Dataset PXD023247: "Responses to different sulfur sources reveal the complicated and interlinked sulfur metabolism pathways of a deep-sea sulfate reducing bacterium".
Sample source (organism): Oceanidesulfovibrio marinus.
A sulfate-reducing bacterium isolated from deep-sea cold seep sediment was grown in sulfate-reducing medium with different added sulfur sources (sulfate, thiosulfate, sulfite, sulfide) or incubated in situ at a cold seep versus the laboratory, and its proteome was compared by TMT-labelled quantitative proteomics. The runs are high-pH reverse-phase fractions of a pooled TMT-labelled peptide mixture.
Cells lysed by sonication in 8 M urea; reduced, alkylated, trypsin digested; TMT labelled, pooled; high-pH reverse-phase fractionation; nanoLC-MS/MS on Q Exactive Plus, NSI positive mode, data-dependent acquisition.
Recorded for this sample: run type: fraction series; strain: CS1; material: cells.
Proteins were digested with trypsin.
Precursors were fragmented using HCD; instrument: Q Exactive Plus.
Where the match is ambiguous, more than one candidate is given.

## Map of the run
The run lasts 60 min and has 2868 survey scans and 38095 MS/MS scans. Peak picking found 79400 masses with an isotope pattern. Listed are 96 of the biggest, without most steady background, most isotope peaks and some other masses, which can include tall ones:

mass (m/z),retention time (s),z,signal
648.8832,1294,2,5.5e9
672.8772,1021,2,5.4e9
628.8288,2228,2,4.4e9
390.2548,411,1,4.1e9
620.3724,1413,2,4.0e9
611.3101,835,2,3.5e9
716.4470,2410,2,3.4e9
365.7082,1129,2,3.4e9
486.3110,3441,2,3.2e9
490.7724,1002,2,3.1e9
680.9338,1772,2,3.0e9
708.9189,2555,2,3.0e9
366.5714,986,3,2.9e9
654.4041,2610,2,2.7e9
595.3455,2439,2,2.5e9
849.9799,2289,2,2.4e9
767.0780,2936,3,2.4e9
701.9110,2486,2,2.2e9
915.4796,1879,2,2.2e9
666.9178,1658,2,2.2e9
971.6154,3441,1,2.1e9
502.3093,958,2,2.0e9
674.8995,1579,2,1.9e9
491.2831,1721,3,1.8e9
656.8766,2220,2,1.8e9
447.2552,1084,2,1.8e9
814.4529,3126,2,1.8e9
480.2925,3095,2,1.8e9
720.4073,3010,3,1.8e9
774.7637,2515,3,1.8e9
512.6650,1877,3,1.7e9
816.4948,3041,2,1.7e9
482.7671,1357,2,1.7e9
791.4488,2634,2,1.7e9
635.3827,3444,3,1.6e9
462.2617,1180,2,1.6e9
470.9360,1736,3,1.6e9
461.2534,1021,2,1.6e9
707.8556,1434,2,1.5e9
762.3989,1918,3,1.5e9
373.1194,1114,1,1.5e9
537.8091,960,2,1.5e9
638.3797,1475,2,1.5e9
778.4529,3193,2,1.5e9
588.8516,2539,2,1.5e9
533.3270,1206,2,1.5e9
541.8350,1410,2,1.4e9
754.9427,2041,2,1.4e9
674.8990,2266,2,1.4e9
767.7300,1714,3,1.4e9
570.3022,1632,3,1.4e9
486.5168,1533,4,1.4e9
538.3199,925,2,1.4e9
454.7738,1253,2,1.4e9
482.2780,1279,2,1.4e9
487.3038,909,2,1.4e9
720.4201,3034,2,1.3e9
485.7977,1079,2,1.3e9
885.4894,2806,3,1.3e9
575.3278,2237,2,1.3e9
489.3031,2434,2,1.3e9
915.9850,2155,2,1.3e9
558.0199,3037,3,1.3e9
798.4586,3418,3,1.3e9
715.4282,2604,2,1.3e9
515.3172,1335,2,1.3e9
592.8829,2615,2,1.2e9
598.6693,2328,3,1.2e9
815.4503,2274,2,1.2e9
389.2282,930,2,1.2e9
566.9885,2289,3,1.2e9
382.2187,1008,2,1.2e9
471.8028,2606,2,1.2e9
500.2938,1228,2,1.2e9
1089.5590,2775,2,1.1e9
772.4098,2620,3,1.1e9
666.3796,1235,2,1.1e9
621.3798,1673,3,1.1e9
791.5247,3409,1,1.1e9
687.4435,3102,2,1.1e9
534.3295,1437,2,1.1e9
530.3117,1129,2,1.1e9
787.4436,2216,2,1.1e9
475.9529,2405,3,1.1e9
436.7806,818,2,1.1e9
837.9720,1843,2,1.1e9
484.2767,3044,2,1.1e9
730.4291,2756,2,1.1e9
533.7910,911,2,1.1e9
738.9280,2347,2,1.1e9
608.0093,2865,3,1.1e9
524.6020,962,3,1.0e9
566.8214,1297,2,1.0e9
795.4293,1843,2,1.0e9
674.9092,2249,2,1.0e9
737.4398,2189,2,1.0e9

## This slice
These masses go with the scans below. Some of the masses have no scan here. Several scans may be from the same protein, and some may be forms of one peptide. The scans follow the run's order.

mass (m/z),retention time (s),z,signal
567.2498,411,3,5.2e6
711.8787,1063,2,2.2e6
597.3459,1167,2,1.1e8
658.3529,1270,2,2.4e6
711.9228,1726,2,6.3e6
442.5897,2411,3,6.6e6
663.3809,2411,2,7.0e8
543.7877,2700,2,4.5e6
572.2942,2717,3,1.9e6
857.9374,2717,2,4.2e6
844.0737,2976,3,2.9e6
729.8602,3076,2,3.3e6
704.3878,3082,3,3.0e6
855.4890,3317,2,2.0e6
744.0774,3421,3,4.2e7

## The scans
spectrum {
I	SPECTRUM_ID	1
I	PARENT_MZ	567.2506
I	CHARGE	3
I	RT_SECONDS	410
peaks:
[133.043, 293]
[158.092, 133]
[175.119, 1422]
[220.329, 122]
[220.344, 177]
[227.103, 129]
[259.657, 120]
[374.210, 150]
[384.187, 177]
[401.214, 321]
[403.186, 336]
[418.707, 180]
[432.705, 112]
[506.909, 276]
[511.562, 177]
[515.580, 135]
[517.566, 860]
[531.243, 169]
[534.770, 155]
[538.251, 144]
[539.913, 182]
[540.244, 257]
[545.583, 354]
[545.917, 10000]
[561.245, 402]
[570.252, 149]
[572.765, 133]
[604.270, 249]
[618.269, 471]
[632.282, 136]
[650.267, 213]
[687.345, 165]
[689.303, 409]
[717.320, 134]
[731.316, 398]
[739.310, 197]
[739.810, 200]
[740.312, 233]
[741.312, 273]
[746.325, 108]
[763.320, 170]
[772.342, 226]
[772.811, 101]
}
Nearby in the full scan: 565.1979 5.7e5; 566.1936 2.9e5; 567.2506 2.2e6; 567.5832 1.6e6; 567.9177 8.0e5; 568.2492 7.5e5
Matched peaks: immonium C(cam) (133.043) | y1-NH3 (158.092) | y1 (175.119) | y3-NH3 (384.187) | y3 (401.214) | b5²⁺ (432.705) | precursor-CH4SO³⁺ (545.917) | y4 (561.245) | b8²⁺ (570.252) | y5 (632.282) | b9²⁺ (650.267) | b4-NH3 (687.345) | y6 (689.303) | b11²⁺ (763.320) | y7-CH4SO (772.342)
Plausible peptides:
#1 (tmt)-RC(cam)GTC(cam)M(ox)GAC(cam)PER - secure, 99%
From: Hydrogenase iron-sulfur subunit (E8L03_09640, A0ABX6NEY9)

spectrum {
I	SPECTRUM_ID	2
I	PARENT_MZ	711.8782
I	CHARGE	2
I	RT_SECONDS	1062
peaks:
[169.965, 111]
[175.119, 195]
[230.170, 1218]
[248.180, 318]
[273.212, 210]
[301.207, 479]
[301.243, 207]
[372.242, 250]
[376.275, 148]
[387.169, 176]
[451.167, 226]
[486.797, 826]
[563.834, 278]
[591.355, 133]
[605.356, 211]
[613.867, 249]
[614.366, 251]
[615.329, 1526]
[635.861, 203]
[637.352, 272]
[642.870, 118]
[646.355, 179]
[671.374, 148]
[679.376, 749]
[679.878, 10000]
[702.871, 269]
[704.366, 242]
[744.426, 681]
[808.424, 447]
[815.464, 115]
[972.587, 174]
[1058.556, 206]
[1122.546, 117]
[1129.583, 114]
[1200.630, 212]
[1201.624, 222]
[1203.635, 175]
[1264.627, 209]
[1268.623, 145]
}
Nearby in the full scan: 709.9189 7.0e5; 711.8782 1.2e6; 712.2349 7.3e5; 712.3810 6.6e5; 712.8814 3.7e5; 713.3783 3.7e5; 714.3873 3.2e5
Matched peaks: tag ion (230.170) | a1 (273.212) | b1 (301.207) | b2 (372.242) | y4-CH4SO (387.169) | y4 (451.167) | b5²⁺ (486.797) | b7²⁺ (563.834) | b4 (615.329) | b8²⁺ (637.352) | precursor-CH4SO²⁺ (679.878) | precursor-H2O²⁺ (702.871) | y5-CH4SO (744.426) | y5 (808.424) | b5 (972.587) | y8-CH4SO (1058.556) | y8 (1122.546)
Plausible peptides:
#1 (tmt)-AAQDK(tmt)PGM(ox)M - probable, 95%
From: Hydrogenase iron-sulfur subunit (E8L03_09640, A0ABX6NEY9)

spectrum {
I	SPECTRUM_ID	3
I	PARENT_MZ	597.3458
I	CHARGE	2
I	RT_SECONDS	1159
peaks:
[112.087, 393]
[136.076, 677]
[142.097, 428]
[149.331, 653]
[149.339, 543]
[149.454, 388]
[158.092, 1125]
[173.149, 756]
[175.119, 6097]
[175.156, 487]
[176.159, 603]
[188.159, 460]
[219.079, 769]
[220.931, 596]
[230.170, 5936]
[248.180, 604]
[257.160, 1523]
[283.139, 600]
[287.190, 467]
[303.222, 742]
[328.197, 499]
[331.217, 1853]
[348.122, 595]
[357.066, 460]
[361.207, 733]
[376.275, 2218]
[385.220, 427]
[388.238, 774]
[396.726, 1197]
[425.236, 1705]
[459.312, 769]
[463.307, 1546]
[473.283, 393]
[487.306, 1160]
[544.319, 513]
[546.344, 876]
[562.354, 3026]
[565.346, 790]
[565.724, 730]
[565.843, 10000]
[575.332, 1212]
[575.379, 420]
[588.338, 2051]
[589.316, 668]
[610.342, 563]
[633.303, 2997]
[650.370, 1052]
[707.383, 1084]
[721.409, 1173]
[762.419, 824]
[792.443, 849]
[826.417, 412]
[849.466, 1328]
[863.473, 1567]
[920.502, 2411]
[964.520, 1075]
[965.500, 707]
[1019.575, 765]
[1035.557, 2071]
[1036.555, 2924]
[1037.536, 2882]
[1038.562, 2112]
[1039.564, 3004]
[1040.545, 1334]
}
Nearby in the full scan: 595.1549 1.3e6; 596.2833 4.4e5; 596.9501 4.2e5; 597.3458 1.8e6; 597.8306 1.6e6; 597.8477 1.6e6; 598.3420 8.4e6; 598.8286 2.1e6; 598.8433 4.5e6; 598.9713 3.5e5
Matched peaks: immonium R-NH3 (112.087) | immonium Y (136.076) | y1-NH3 (158.092) | y1 (175.119) | tag ion (230.170) | y2-NH3 (257.160) | a1 (303.222) | y3-NH3 (328.197) | b1 (331.217) | y4-NH3 (385.220) | b2 (388.238) | a3 (459.312) | y5 (473.283) | b3 (487.306) | y6 (544.319) | precursor-H2O²⁺ (588.338) | b4 (650.370) | y7 (707.383) | b5 (721.409) | b6 (792.443) | b7 (849.466) | y9 (863.473) | b8 (920.502) | b9 (1019.575)
Plausible peptides:
#1 (tmt)-TGVYAAGAVR - secure, 99%
From: Hydrogenase iron-sulfur subunit (E8L03_09640, A0ABX6NEY9)

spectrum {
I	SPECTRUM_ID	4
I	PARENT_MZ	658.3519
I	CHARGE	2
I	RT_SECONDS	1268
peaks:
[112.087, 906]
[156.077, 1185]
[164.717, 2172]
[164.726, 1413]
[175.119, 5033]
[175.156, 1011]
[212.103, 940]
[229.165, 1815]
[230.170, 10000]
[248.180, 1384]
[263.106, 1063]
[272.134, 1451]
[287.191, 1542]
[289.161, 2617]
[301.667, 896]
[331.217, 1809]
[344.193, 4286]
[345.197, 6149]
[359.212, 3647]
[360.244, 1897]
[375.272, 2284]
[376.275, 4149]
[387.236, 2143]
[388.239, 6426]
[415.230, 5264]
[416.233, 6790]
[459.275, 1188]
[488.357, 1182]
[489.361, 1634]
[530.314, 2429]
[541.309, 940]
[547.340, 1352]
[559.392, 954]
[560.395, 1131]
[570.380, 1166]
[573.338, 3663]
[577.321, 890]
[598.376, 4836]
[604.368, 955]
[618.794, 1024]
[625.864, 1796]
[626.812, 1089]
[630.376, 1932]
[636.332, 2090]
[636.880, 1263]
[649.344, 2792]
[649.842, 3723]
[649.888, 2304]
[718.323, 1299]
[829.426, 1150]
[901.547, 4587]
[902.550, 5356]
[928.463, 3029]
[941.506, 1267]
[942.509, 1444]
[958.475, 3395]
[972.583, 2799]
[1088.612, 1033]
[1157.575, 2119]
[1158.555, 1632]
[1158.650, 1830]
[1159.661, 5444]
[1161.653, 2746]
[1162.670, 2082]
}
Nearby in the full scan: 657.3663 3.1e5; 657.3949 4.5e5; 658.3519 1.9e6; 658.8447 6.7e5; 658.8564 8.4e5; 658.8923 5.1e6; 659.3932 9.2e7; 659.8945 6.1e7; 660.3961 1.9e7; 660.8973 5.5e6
Matched peaks: immonium R-NH3 (112.087) | y1 (175.119) | tag ion (230.170) | y2-NH3 (272.134) | b1 (287.191) | y2 (289.161) | a2 (360.244) | b2 (388.239) | a4 (570.380) | b4 (598.376) | precursor-H2O²⁺ (649.344) | precursor-NH3²⁺ (649.842) | y5 (718.323) | y7 (928.463)
Plausible peptides:
#1 (tmt)-GTPLPNW(diox)NR - probable, 85%
From: Hydrogenase iron-sulfur subunit (E8L03_09640, A0ABX6NEY9)

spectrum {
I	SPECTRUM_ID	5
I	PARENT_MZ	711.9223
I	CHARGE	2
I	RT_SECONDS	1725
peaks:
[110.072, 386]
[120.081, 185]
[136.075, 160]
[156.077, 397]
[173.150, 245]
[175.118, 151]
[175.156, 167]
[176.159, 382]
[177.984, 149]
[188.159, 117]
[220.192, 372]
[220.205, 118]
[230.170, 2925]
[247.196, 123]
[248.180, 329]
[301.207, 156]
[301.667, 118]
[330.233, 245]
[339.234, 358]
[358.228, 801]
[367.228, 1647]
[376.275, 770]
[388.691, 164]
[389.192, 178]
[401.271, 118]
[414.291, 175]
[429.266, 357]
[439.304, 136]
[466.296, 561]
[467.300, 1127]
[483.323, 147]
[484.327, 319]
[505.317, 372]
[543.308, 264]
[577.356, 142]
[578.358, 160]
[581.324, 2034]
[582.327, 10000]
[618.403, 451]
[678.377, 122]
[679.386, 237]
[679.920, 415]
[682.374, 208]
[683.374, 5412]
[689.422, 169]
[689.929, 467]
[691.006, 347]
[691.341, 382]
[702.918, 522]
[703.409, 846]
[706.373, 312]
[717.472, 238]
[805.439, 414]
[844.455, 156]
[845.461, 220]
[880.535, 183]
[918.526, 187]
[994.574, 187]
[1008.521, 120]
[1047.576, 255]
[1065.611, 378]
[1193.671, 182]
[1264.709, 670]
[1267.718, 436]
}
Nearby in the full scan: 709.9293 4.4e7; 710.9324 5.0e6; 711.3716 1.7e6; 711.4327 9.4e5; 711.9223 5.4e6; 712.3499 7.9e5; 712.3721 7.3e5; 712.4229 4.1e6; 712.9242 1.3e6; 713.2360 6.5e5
Matched peaks: immonium Y (136.075) | tag ion (230.170) | a1 (330.233) | b1 (358.228) | y1 (376.275) | a2 (401.271) | b2 (429.266) | y2 (505.317) | b3 (543.308) | y3 (618.403) | a4 (678.377) | precursor-H2O²⁺ (702.918) | precursor-NH3²⁺ (703.409) | b4 (706.373) | y4 (717.472) | b5 (805.439) | y5 (880.535) | b6 (918.526) | y6 (994.574) | b7 (1047.576) | y7 (1065.611)
Plausible peptides:
#1 (tmt)-QANYVLEK(tmt) - secure, 99%
From: Hydrogenase iron-sulfur subunit (E8L03_09640, A0ABX6NEY9)

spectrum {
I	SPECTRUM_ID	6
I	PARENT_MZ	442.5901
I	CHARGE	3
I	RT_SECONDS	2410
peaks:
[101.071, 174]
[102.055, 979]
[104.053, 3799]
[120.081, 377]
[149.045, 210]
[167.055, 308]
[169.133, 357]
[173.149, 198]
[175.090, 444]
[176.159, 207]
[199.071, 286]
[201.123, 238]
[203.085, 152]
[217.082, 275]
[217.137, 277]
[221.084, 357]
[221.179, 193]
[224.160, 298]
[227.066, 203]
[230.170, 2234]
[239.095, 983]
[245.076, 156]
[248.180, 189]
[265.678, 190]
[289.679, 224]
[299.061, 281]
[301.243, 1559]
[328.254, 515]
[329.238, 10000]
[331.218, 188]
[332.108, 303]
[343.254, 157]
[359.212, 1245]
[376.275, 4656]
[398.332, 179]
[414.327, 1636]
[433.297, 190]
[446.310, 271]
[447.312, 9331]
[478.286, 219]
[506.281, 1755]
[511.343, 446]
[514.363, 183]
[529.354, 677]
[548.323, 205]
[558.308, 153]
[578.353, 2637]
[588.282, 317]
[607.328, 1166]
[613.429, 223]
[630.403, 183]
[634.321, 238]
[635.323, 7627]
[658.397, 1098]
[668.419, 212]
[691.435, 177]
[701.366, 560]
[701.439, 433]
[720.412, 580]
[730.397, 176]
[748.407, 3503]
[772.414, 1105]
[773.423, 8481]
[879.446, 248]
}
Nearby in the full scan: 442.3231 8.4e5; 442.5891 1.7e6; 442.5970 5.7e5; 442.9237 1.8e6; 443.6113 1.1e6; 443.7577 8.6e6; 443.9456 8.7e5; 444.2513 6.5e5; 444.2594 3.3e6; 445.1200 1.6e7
Matched peaks: immonium E (102.055) | immonium M (104.053) | immonium F (120.081) | int(MA-CO) (175.090) | int(MA) (203.085) | y2²⁺ (224.160) | tag ion (230.170) | y3²⁺ (289.679) | a1 (331.218) | b1 (359.212) | y1 (376.275) | y2 (447.312) | a2 (478.286) | b2 (506.281) | y3 (578.353) | a3 (607.328) | b3 (635.323) | y4 (691.435) | a4 (720.412) | b4-H2O (730.397) | b4 (748.407) | b5 (879.446)
Plausible peptides:
#1 (tmt)-EFELMAK(tmt) - secure, 99%
From: Hydrogenase iron-sulfur subunit (E8L03_09640, A0ABX6NEY9)

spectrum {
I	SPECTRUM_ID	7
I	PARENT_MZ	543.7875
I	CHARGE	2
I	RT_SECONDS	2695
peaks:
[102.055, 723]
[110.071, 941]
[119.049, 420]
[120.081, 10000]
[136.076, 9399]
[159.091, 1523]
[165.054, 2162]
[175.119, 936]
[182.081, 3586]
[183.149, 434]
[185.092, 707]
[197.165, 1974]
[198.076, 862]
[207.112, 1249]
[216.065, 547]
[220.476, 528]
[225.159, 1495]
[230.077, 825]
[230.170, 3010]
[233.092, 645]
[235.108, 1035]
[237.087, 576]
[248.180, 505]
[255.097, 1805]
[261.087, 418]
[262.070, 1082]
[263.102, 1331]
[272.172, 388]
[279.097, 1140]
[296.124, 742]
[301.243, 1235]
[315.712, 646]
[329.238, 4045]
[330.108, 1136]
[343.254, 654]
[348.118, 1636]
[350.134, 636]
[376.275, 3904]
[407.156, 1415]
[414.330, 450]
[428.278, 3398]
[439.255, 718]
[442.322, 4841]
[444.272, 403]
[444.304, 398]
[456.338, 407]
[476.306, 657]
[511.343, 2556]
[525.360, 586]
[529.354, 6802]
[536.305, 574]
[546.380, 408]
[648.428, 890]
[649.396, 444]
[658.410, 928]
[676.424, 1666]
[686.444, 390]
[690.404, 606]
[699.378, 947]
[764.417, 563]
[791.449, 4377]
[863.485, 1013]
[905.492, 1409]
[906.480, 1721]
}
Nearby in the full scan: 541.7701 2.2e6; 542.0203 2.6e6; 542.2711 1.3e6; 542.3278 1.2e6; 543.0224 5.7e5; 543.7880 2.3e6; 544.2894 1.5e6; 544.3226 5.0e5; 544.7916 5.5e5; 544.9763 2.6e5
Matched peaks: immonium F (120.081) | immonium Y (136.076) | y1 (182.081) | int(SF-CO) (207.112) | int(DN) (230.077) | tag ion (230.170) | int(SF) (235.108) | int(FD) (263.102) | y2-NH3 (279.097) | y2 (296.124) | a1 (301.243) | b1 (329.238) | int(SFD) (350.134) | a2 (414.330) | b2 (442.322) | b3-H2O (511.343) | b3 (529.354) | a4 (648.428) | b4-H2O (658.410) | b4 (676.424) | b5 (791.449) | b6 (905.492)
Plausible peptides:
#1 (tmt)-VISFDNY - secure, 99%
From: Hydrogenase iron-sulfur subunit (E8L03_09640, A0ABX6NEY9)

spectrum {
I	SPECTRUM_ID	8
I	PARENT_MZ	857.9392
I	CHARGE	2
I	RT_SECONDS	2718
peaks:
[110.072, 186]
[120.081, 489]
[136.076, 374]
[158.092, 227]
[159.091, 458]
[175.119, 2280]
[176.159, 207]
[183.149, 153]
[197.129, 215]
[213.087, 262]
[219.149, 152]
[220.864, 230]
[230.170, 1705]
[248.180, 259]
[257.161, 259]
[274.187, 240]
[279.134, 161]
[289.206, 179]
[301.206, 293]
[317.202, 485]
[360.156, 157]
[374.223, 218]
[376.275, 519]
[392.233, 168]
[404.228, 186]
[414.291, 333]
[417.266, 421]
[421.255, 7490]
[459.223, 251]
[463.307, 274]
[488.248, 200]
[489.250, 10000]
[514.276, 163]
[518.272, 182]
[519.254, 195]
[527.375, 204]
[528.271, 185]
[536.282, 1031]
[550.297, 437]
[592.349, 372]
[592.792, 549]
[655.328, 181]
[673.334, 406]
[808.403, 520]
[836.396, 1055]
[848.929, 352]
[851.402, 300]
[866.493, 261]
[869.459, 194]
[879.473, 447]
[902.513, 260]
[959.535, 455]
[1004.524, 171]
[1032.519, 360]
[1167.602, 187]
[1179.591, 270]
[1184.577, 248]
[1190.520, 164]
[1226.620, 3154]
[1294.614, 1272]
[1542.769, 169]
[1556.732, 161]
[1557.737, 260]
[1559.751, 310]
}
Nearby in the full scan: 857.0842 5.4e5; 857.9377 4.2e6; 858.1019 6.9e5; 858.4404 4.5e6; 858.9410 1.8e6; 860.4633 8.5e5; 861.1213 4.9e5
Matched peaks: immonium F (120.081) | immonium Y (136.076) | y1-NH3 (158.092) | y1 (175.119) | int(PV) (197.129) | int(DP) (213.087) | tag ion (230.170) | y2-NH3 (257.161) | y2 (274.187) | a1 (289.206) | b1 (317.202) | b2 (374.223) | y3-NH3 (404.228) | y3 (421.255) | int(PVFN(deam)) (459.223) | b3 (489.250) | y4-H2O (518.272) | y4-NH3 (519.254) | y4 (536.282) | b5-H2O (655.328) | b5 (673.334) | a6 (808.403) | b6 (836.396) | precursor-H2O²⁺ (848.929) | y7 (879.473) | a8 (1004.524) | b8 (1032.519) | b9 (1179.591) | y10 (1226.620) | b10 (1294.614)
Plausible peptides:
#1 (tmt)-SGDPSYPVFN(deam)FVR - secure, 99%
From: Hydrogenase iron-sulfur subunit (E8L03_09640, A0ABX6NEY9)

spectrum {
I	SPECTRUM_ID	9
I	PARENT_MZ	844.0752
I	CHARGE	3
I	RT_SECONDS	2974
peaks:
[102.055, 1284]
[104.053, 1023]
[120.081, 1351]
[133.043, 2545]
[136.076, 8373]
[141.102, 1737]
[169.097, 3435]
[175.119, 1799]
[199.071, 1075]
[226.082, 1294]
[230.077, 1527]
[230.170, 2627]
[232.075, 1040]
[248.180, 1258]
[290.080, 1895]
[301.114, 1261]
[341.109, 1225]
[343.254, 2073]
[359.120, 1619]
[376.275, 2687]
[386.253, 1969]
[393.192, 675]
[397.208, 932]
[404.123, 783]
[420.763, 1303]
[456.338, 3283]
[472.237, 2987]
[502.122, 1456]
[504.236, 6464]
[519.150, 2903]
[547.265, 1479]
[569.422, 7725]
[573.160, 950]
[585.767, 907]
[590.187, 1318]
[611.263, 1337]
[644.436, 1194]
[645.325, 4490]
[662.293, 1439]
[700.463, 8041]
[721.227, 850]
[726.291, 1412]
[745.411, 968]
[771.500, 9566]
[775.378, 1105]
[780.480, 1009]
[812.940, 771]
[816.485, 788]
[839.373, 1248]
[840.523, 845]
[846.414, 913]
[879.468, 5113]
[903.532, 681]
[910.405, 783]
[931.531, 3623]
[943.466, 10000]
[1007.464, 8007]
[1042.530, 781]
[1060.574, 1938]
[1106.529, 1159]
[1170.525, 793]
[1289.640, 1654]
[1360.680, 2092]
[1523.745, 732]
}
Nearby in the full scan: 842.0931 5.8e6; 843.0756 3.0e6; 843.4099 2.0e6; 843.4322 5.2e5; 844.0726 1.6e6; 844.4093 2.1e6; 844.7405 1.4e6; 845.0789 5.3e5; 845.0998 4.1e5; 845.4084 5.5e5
Matched peaks: immonium E (102.055) | immonium M (104.053) | immonium C(cam) (133.043) | immonium Y (136.076) | int(PA-CO) (141.102) | int(PA) (169.097) | y1 (175.119) | int(ND) (230.077) | tag ion (230.170) | int(AC(cam)) (232.075) | int(C(cam)E) (290.080) | int(NDA) (301.114) | int(END-H2O) (341.109) | b1 (343.254) | int(END) (359.120) | y3 (393.192) | int(PALD) (397.208) | int(C(cam)EN) (404.123) | b2 (456.338) | y9-CH4SO²⁺ (472.237) | y9²⁺ (504.236) | int(C(cam)END) (519.150) | y5-CH4SO (547.265) | b3 (569.422) | y10²⁺ (585.767) | y5 (611.263) | y6-CH4SO (662.293) | b4 (700.463) | y6 (726.291) | b5 (771.500) | y7-CH4SO (775.378) | y7 (839.373) | y8-CH4SO (846.414) | a6 (903.532) | y8 (910.405) | b6 (931.531) | y9-CH4SO (943.466) | y9 (1007.464) | b7 (1060.574) | y10-CH4SO (1106.529) | y10 (1170.525) | b9 (1289.640) | b10 (1360.680) | b11 (1523.745)
Plausible peptides:
#1 (tmt)-ILIMAC(cam)ENDAYPALDM(ox)AAM(ox)R - secure, 99%
From: Hydrogenase iron-sulfur subunit (E8L03_09640, A0ABX6NEY9)

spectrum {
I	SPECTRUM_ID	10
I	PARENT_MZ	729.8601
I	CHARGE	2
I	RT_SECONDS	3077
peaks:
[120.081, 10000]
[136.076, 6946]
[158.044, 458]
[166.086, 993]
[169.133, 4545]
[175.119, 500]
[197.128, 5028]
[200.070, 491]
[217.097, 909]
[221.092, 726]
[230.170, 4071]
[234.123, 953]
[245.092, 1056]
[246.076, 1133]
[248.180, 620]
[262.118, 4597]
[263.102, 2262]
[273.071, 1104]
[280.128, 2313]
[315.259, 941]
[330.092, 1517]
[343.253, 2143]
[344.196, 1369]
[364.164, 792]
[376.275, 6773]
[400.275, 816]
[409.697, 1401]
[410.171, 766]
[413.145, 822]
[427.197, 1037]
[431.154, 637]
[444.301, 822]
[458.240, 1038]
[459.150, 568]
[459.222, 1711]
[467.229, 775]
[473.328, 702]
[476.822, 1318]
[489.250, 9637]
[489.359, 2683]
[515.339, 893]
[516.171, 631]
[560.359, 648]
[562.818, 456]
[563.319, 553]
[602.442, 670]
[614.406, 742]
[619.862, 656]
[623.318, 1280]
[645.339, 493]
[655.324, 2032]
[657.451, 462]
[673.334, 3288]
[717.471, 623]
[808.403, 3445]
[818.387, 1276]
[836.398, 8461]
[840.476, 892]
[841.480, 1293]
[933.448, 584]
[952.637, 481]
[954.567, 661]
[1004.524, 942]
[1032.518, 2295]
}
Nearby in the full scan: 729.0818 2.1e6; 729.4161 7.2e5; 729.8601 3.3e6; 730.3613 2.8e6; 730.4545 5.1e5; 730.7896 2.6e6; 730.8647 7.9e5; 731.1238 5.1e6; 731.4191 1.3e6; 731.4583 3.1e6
Relative to scan 8, the neutral mass is about 256.16 Da lighter. The peaks in common include that scan's b3, b5, b6 and b8. Moved by the same mass: that scan's y4 to 280.128 (y2 here), y7 to 623.318 (y5 here).
Matched peaks: immonium F (120.081) | immonium Y (136.076) | y1 (166.086) | int(PV-CO) (169.133) | int(PV) (197.128) | tag ion (230.170) | y2-H2O (262.118) | y2-NH3 (263.102) | y2 (280.128) | int(PVF) (344.196) | y3-NH3 (410.171) | y3 (427.197) | int(PVFN) (458.240) | b3 (489.250) | y5 (623.318) | a5 (645.339) | b5-H2O (655.324) | b5 (673.334) | a6 (808.403) | b6-H2O (818.387) | b6 (836.398) | b7 (933.448) | a8 (1004.524) | b8 (1032.518)
Plausible peptides:
#1 (tmt)-SGDPSYPVFNF - secure, 99%
From: Hydrogenase iron-sulfur subunit (E8L03_09640, A0ABX6NEY9)

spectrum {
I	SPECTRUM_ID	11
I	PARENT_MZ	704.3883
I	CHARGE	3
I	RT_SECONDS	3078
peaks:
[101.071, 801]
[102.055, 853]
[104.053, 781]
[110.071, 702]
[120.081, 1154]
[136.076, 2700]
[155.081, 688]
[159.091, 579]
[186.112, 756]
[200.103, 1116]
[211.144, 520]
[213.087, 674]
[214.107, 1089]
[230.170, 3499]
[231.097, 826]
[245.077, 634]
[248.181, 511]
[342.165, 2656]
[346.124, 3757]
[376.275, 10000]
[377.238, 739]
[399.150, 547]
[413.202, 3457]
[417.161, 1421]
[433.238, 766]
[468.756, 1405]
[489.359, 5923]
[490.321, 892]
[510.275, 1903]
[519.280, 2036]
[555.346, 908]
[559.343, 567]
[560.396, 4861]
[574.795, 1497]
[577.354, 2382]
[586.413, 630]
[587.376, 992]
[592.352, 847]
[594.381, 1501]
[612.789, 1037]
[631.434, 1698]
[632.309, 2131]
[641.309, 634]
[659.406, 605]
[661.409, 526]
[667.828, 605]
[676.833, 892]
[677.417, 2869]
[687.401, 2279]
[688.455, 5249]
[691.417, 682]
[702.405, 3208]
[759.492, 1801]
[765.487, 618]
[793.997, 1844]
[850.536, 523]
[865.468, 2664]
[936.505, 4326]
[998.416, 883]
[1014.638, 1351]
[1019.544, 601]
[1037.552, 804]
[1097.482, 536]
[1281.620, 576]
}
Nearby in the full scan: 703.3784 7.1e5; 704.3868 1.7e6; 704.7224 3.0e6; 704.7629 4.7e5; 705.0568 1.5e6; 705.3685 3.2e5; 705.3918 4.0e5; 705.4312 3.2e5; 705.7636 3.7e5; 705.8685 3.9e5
Matched peaks: immonium E (102.055) | immonium M (104.053) | immonium Y (136.076) | int(AAG) (200.103) | int(TE-H2O) (213.087) | tag ion (230.170) | int(TE) (231.097) | int(ED) (245.077) | int(TED) (346.124) | y1 (376.275) | int(ATED) (417.161) | y2 (489.359) | y3 (560.396) | b3 (587.376) | y4 (631.434) | y5 (688.455) | b4 (702.405) | y6 (759.492) | b5 (865.468) | b6 (936.505) | b7-H2O (1019.544) | b7 (1037.552) | b9 (1281.620)
Plausible peptides:
#1 (tmt)-MLLDYATEDAAGAALK(tmt) - secure, 99%
From: Hydrogenase iron-sulfur subunit (E8L03_09640, A0ABX6NEY9)

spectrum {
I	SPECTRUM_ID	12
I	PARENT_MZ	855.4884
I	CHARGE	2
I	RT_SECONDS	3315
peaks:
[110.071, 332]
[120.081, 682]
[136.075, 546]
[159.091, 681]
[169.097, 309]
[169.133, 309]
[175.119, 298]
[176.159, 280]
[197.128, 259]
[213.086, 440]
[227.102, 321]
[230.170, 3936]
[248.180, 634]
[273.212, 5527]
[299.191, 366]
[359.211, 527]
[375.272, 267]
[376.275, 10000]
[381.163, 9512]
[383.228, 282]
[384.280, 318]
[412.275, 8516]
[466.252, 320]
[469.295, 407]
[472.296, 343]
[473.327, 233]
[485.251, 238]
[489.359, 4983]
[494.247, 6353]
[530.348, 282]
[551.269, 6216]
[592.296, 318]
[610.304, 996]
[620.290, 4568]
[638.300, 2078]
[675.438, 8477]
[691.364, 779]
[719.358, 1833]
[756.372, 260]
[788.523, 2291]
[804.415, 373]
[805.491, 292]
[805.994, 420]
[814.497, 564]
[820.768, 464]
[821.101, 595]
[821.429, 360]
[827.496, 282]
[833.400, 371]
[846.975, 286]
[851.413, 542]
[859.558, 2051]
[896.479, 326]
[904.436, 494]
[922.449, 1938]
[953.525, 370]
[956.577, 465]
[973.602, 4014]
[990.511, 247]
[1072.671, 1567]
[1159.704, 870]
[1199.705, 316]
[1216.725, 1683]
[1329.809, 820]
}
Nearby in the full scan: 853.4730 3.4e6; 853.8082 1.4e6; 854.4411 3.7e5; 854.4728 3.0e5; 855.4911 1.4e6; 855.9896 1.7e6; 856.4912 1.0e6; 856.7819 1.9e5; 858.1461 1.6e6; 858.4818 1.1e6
Matched peaks: immonium W (159.091) | tag ion (230.170) | y1 (376.275) | b1 (381.163) | a2 (466.252) | int(NAIW) (485.251) | y2 (489.359) | b2 (494.247) | b3 (551.269) | a4 (610.304) | b4-H2O (620.290) | b4 (638.300) | y3 (675.438) | b5-H2O (719.358) | y4 (788.523) | b6-H2O (833.400) | precursor-NH3²⁺ (846.975) | b6 (851.413) | y5 (859.558) | b7-H2O (904.436) | b7 (922.449) | y6-NH3 (956.577) | y6 (973.602) | y7 (1072.671) | y8 (1159.704) | y9-NH3 (1199.705) | y9 (1216.725) | y10 (1329.809)
Plausible peptides:
#1 (tmt)-C(triox)LGSVNAIWIK(tmt) - probable, 90%
From: Hydrogenase iron-sulfur subunit (E8L03_09640, A0ABX6NEY9)

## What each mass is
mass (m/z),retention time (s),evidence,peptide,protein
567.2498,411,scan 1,(tmt)-RC(cam)GTC(cam)M(ox)GAC(cam)PER,Hydrogenase iron-sulfur subunit (A0ABX6NEY9)
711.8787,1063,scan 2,(tmt)-AAQDK(tmt)PGM(ox)M,Hydrogenase iron-sulfur subunit (A0ABX6NEY9)
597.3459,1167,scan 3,(tmt)-TGVYAAGAVR,Hydrogenase iron-sulfur subunit (A0ABX6NEY9)
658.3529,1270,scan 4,(tmt)-GTPLPNW(diox)NR,Hydrogenase iron-sulfur subunit (A0ABX6NEY9)
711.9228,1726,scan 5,(tmt)-QANYVLEK(tmt),Hydrogenase iron-sulfur subunit (A0ABX6NEY9)
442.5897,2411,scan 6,(tmt)-EFELMAK(tmt),Hydrogenase iron-sulfur subunit (A0ABX6NEY9)
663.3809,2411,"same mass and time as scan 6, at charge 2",(tmt)-EFELMAK(tmt),Hydrogenase iron-sulfur subunit (A0ABX6NEY9)
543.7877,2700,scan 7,(tmt)-VISFDNY,Hydrogenase iron-sulfur subunit (A0ABX6NEY9)
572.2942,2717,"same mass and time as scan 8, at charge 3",(tmt)-SGDPSYPVFN(deam)FVR,Hydrogenase iron-sulfur subunit (A0ABX6NEY9)
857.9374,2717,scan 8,(tmt)-SGDPSYPVFN(deam)FVR,Hydrogenase iron-sulfur subunit (A0ABX6NEY9)
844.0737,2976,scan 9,(tmt)-ILIMAC(cam)ENDAYPALDM(ox)AAM(ox)R,Hydrogenase iron-sulfur subunit (A0ABX6NEY9)
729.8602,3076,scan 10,(tmt)-SGDPSYPVFNF,Hydrogenase iron-sulfur subunit (A0ABX6NEY9)
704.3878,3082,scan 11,(tmt)-MLLDYATEDAAGAALK(tmt),Hydrogenase iron-sulfur subunit (A0ABX6NEY9)
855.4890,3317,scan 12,(tmt)-C(triox)LGSVNAIWIK(tmt),Hydrogenase iron-sulfur subunit (A0ABX6NEY9)
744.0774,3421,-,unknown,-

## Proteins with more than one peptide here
- Scans 1, 2, 3, 4, 5, 6, 7, 8, 9, 10, 11 and 12: 12 peptides of Hydrogenase iron-sulfur subunit (E8L03_09640, A0ABX6NEY9). These scans cover residues 285-291, 375-382, 407-415, 501-510, 513-528, 546-558, 580-588, 591-609, 634-653 and 668-678 of its 766 residues.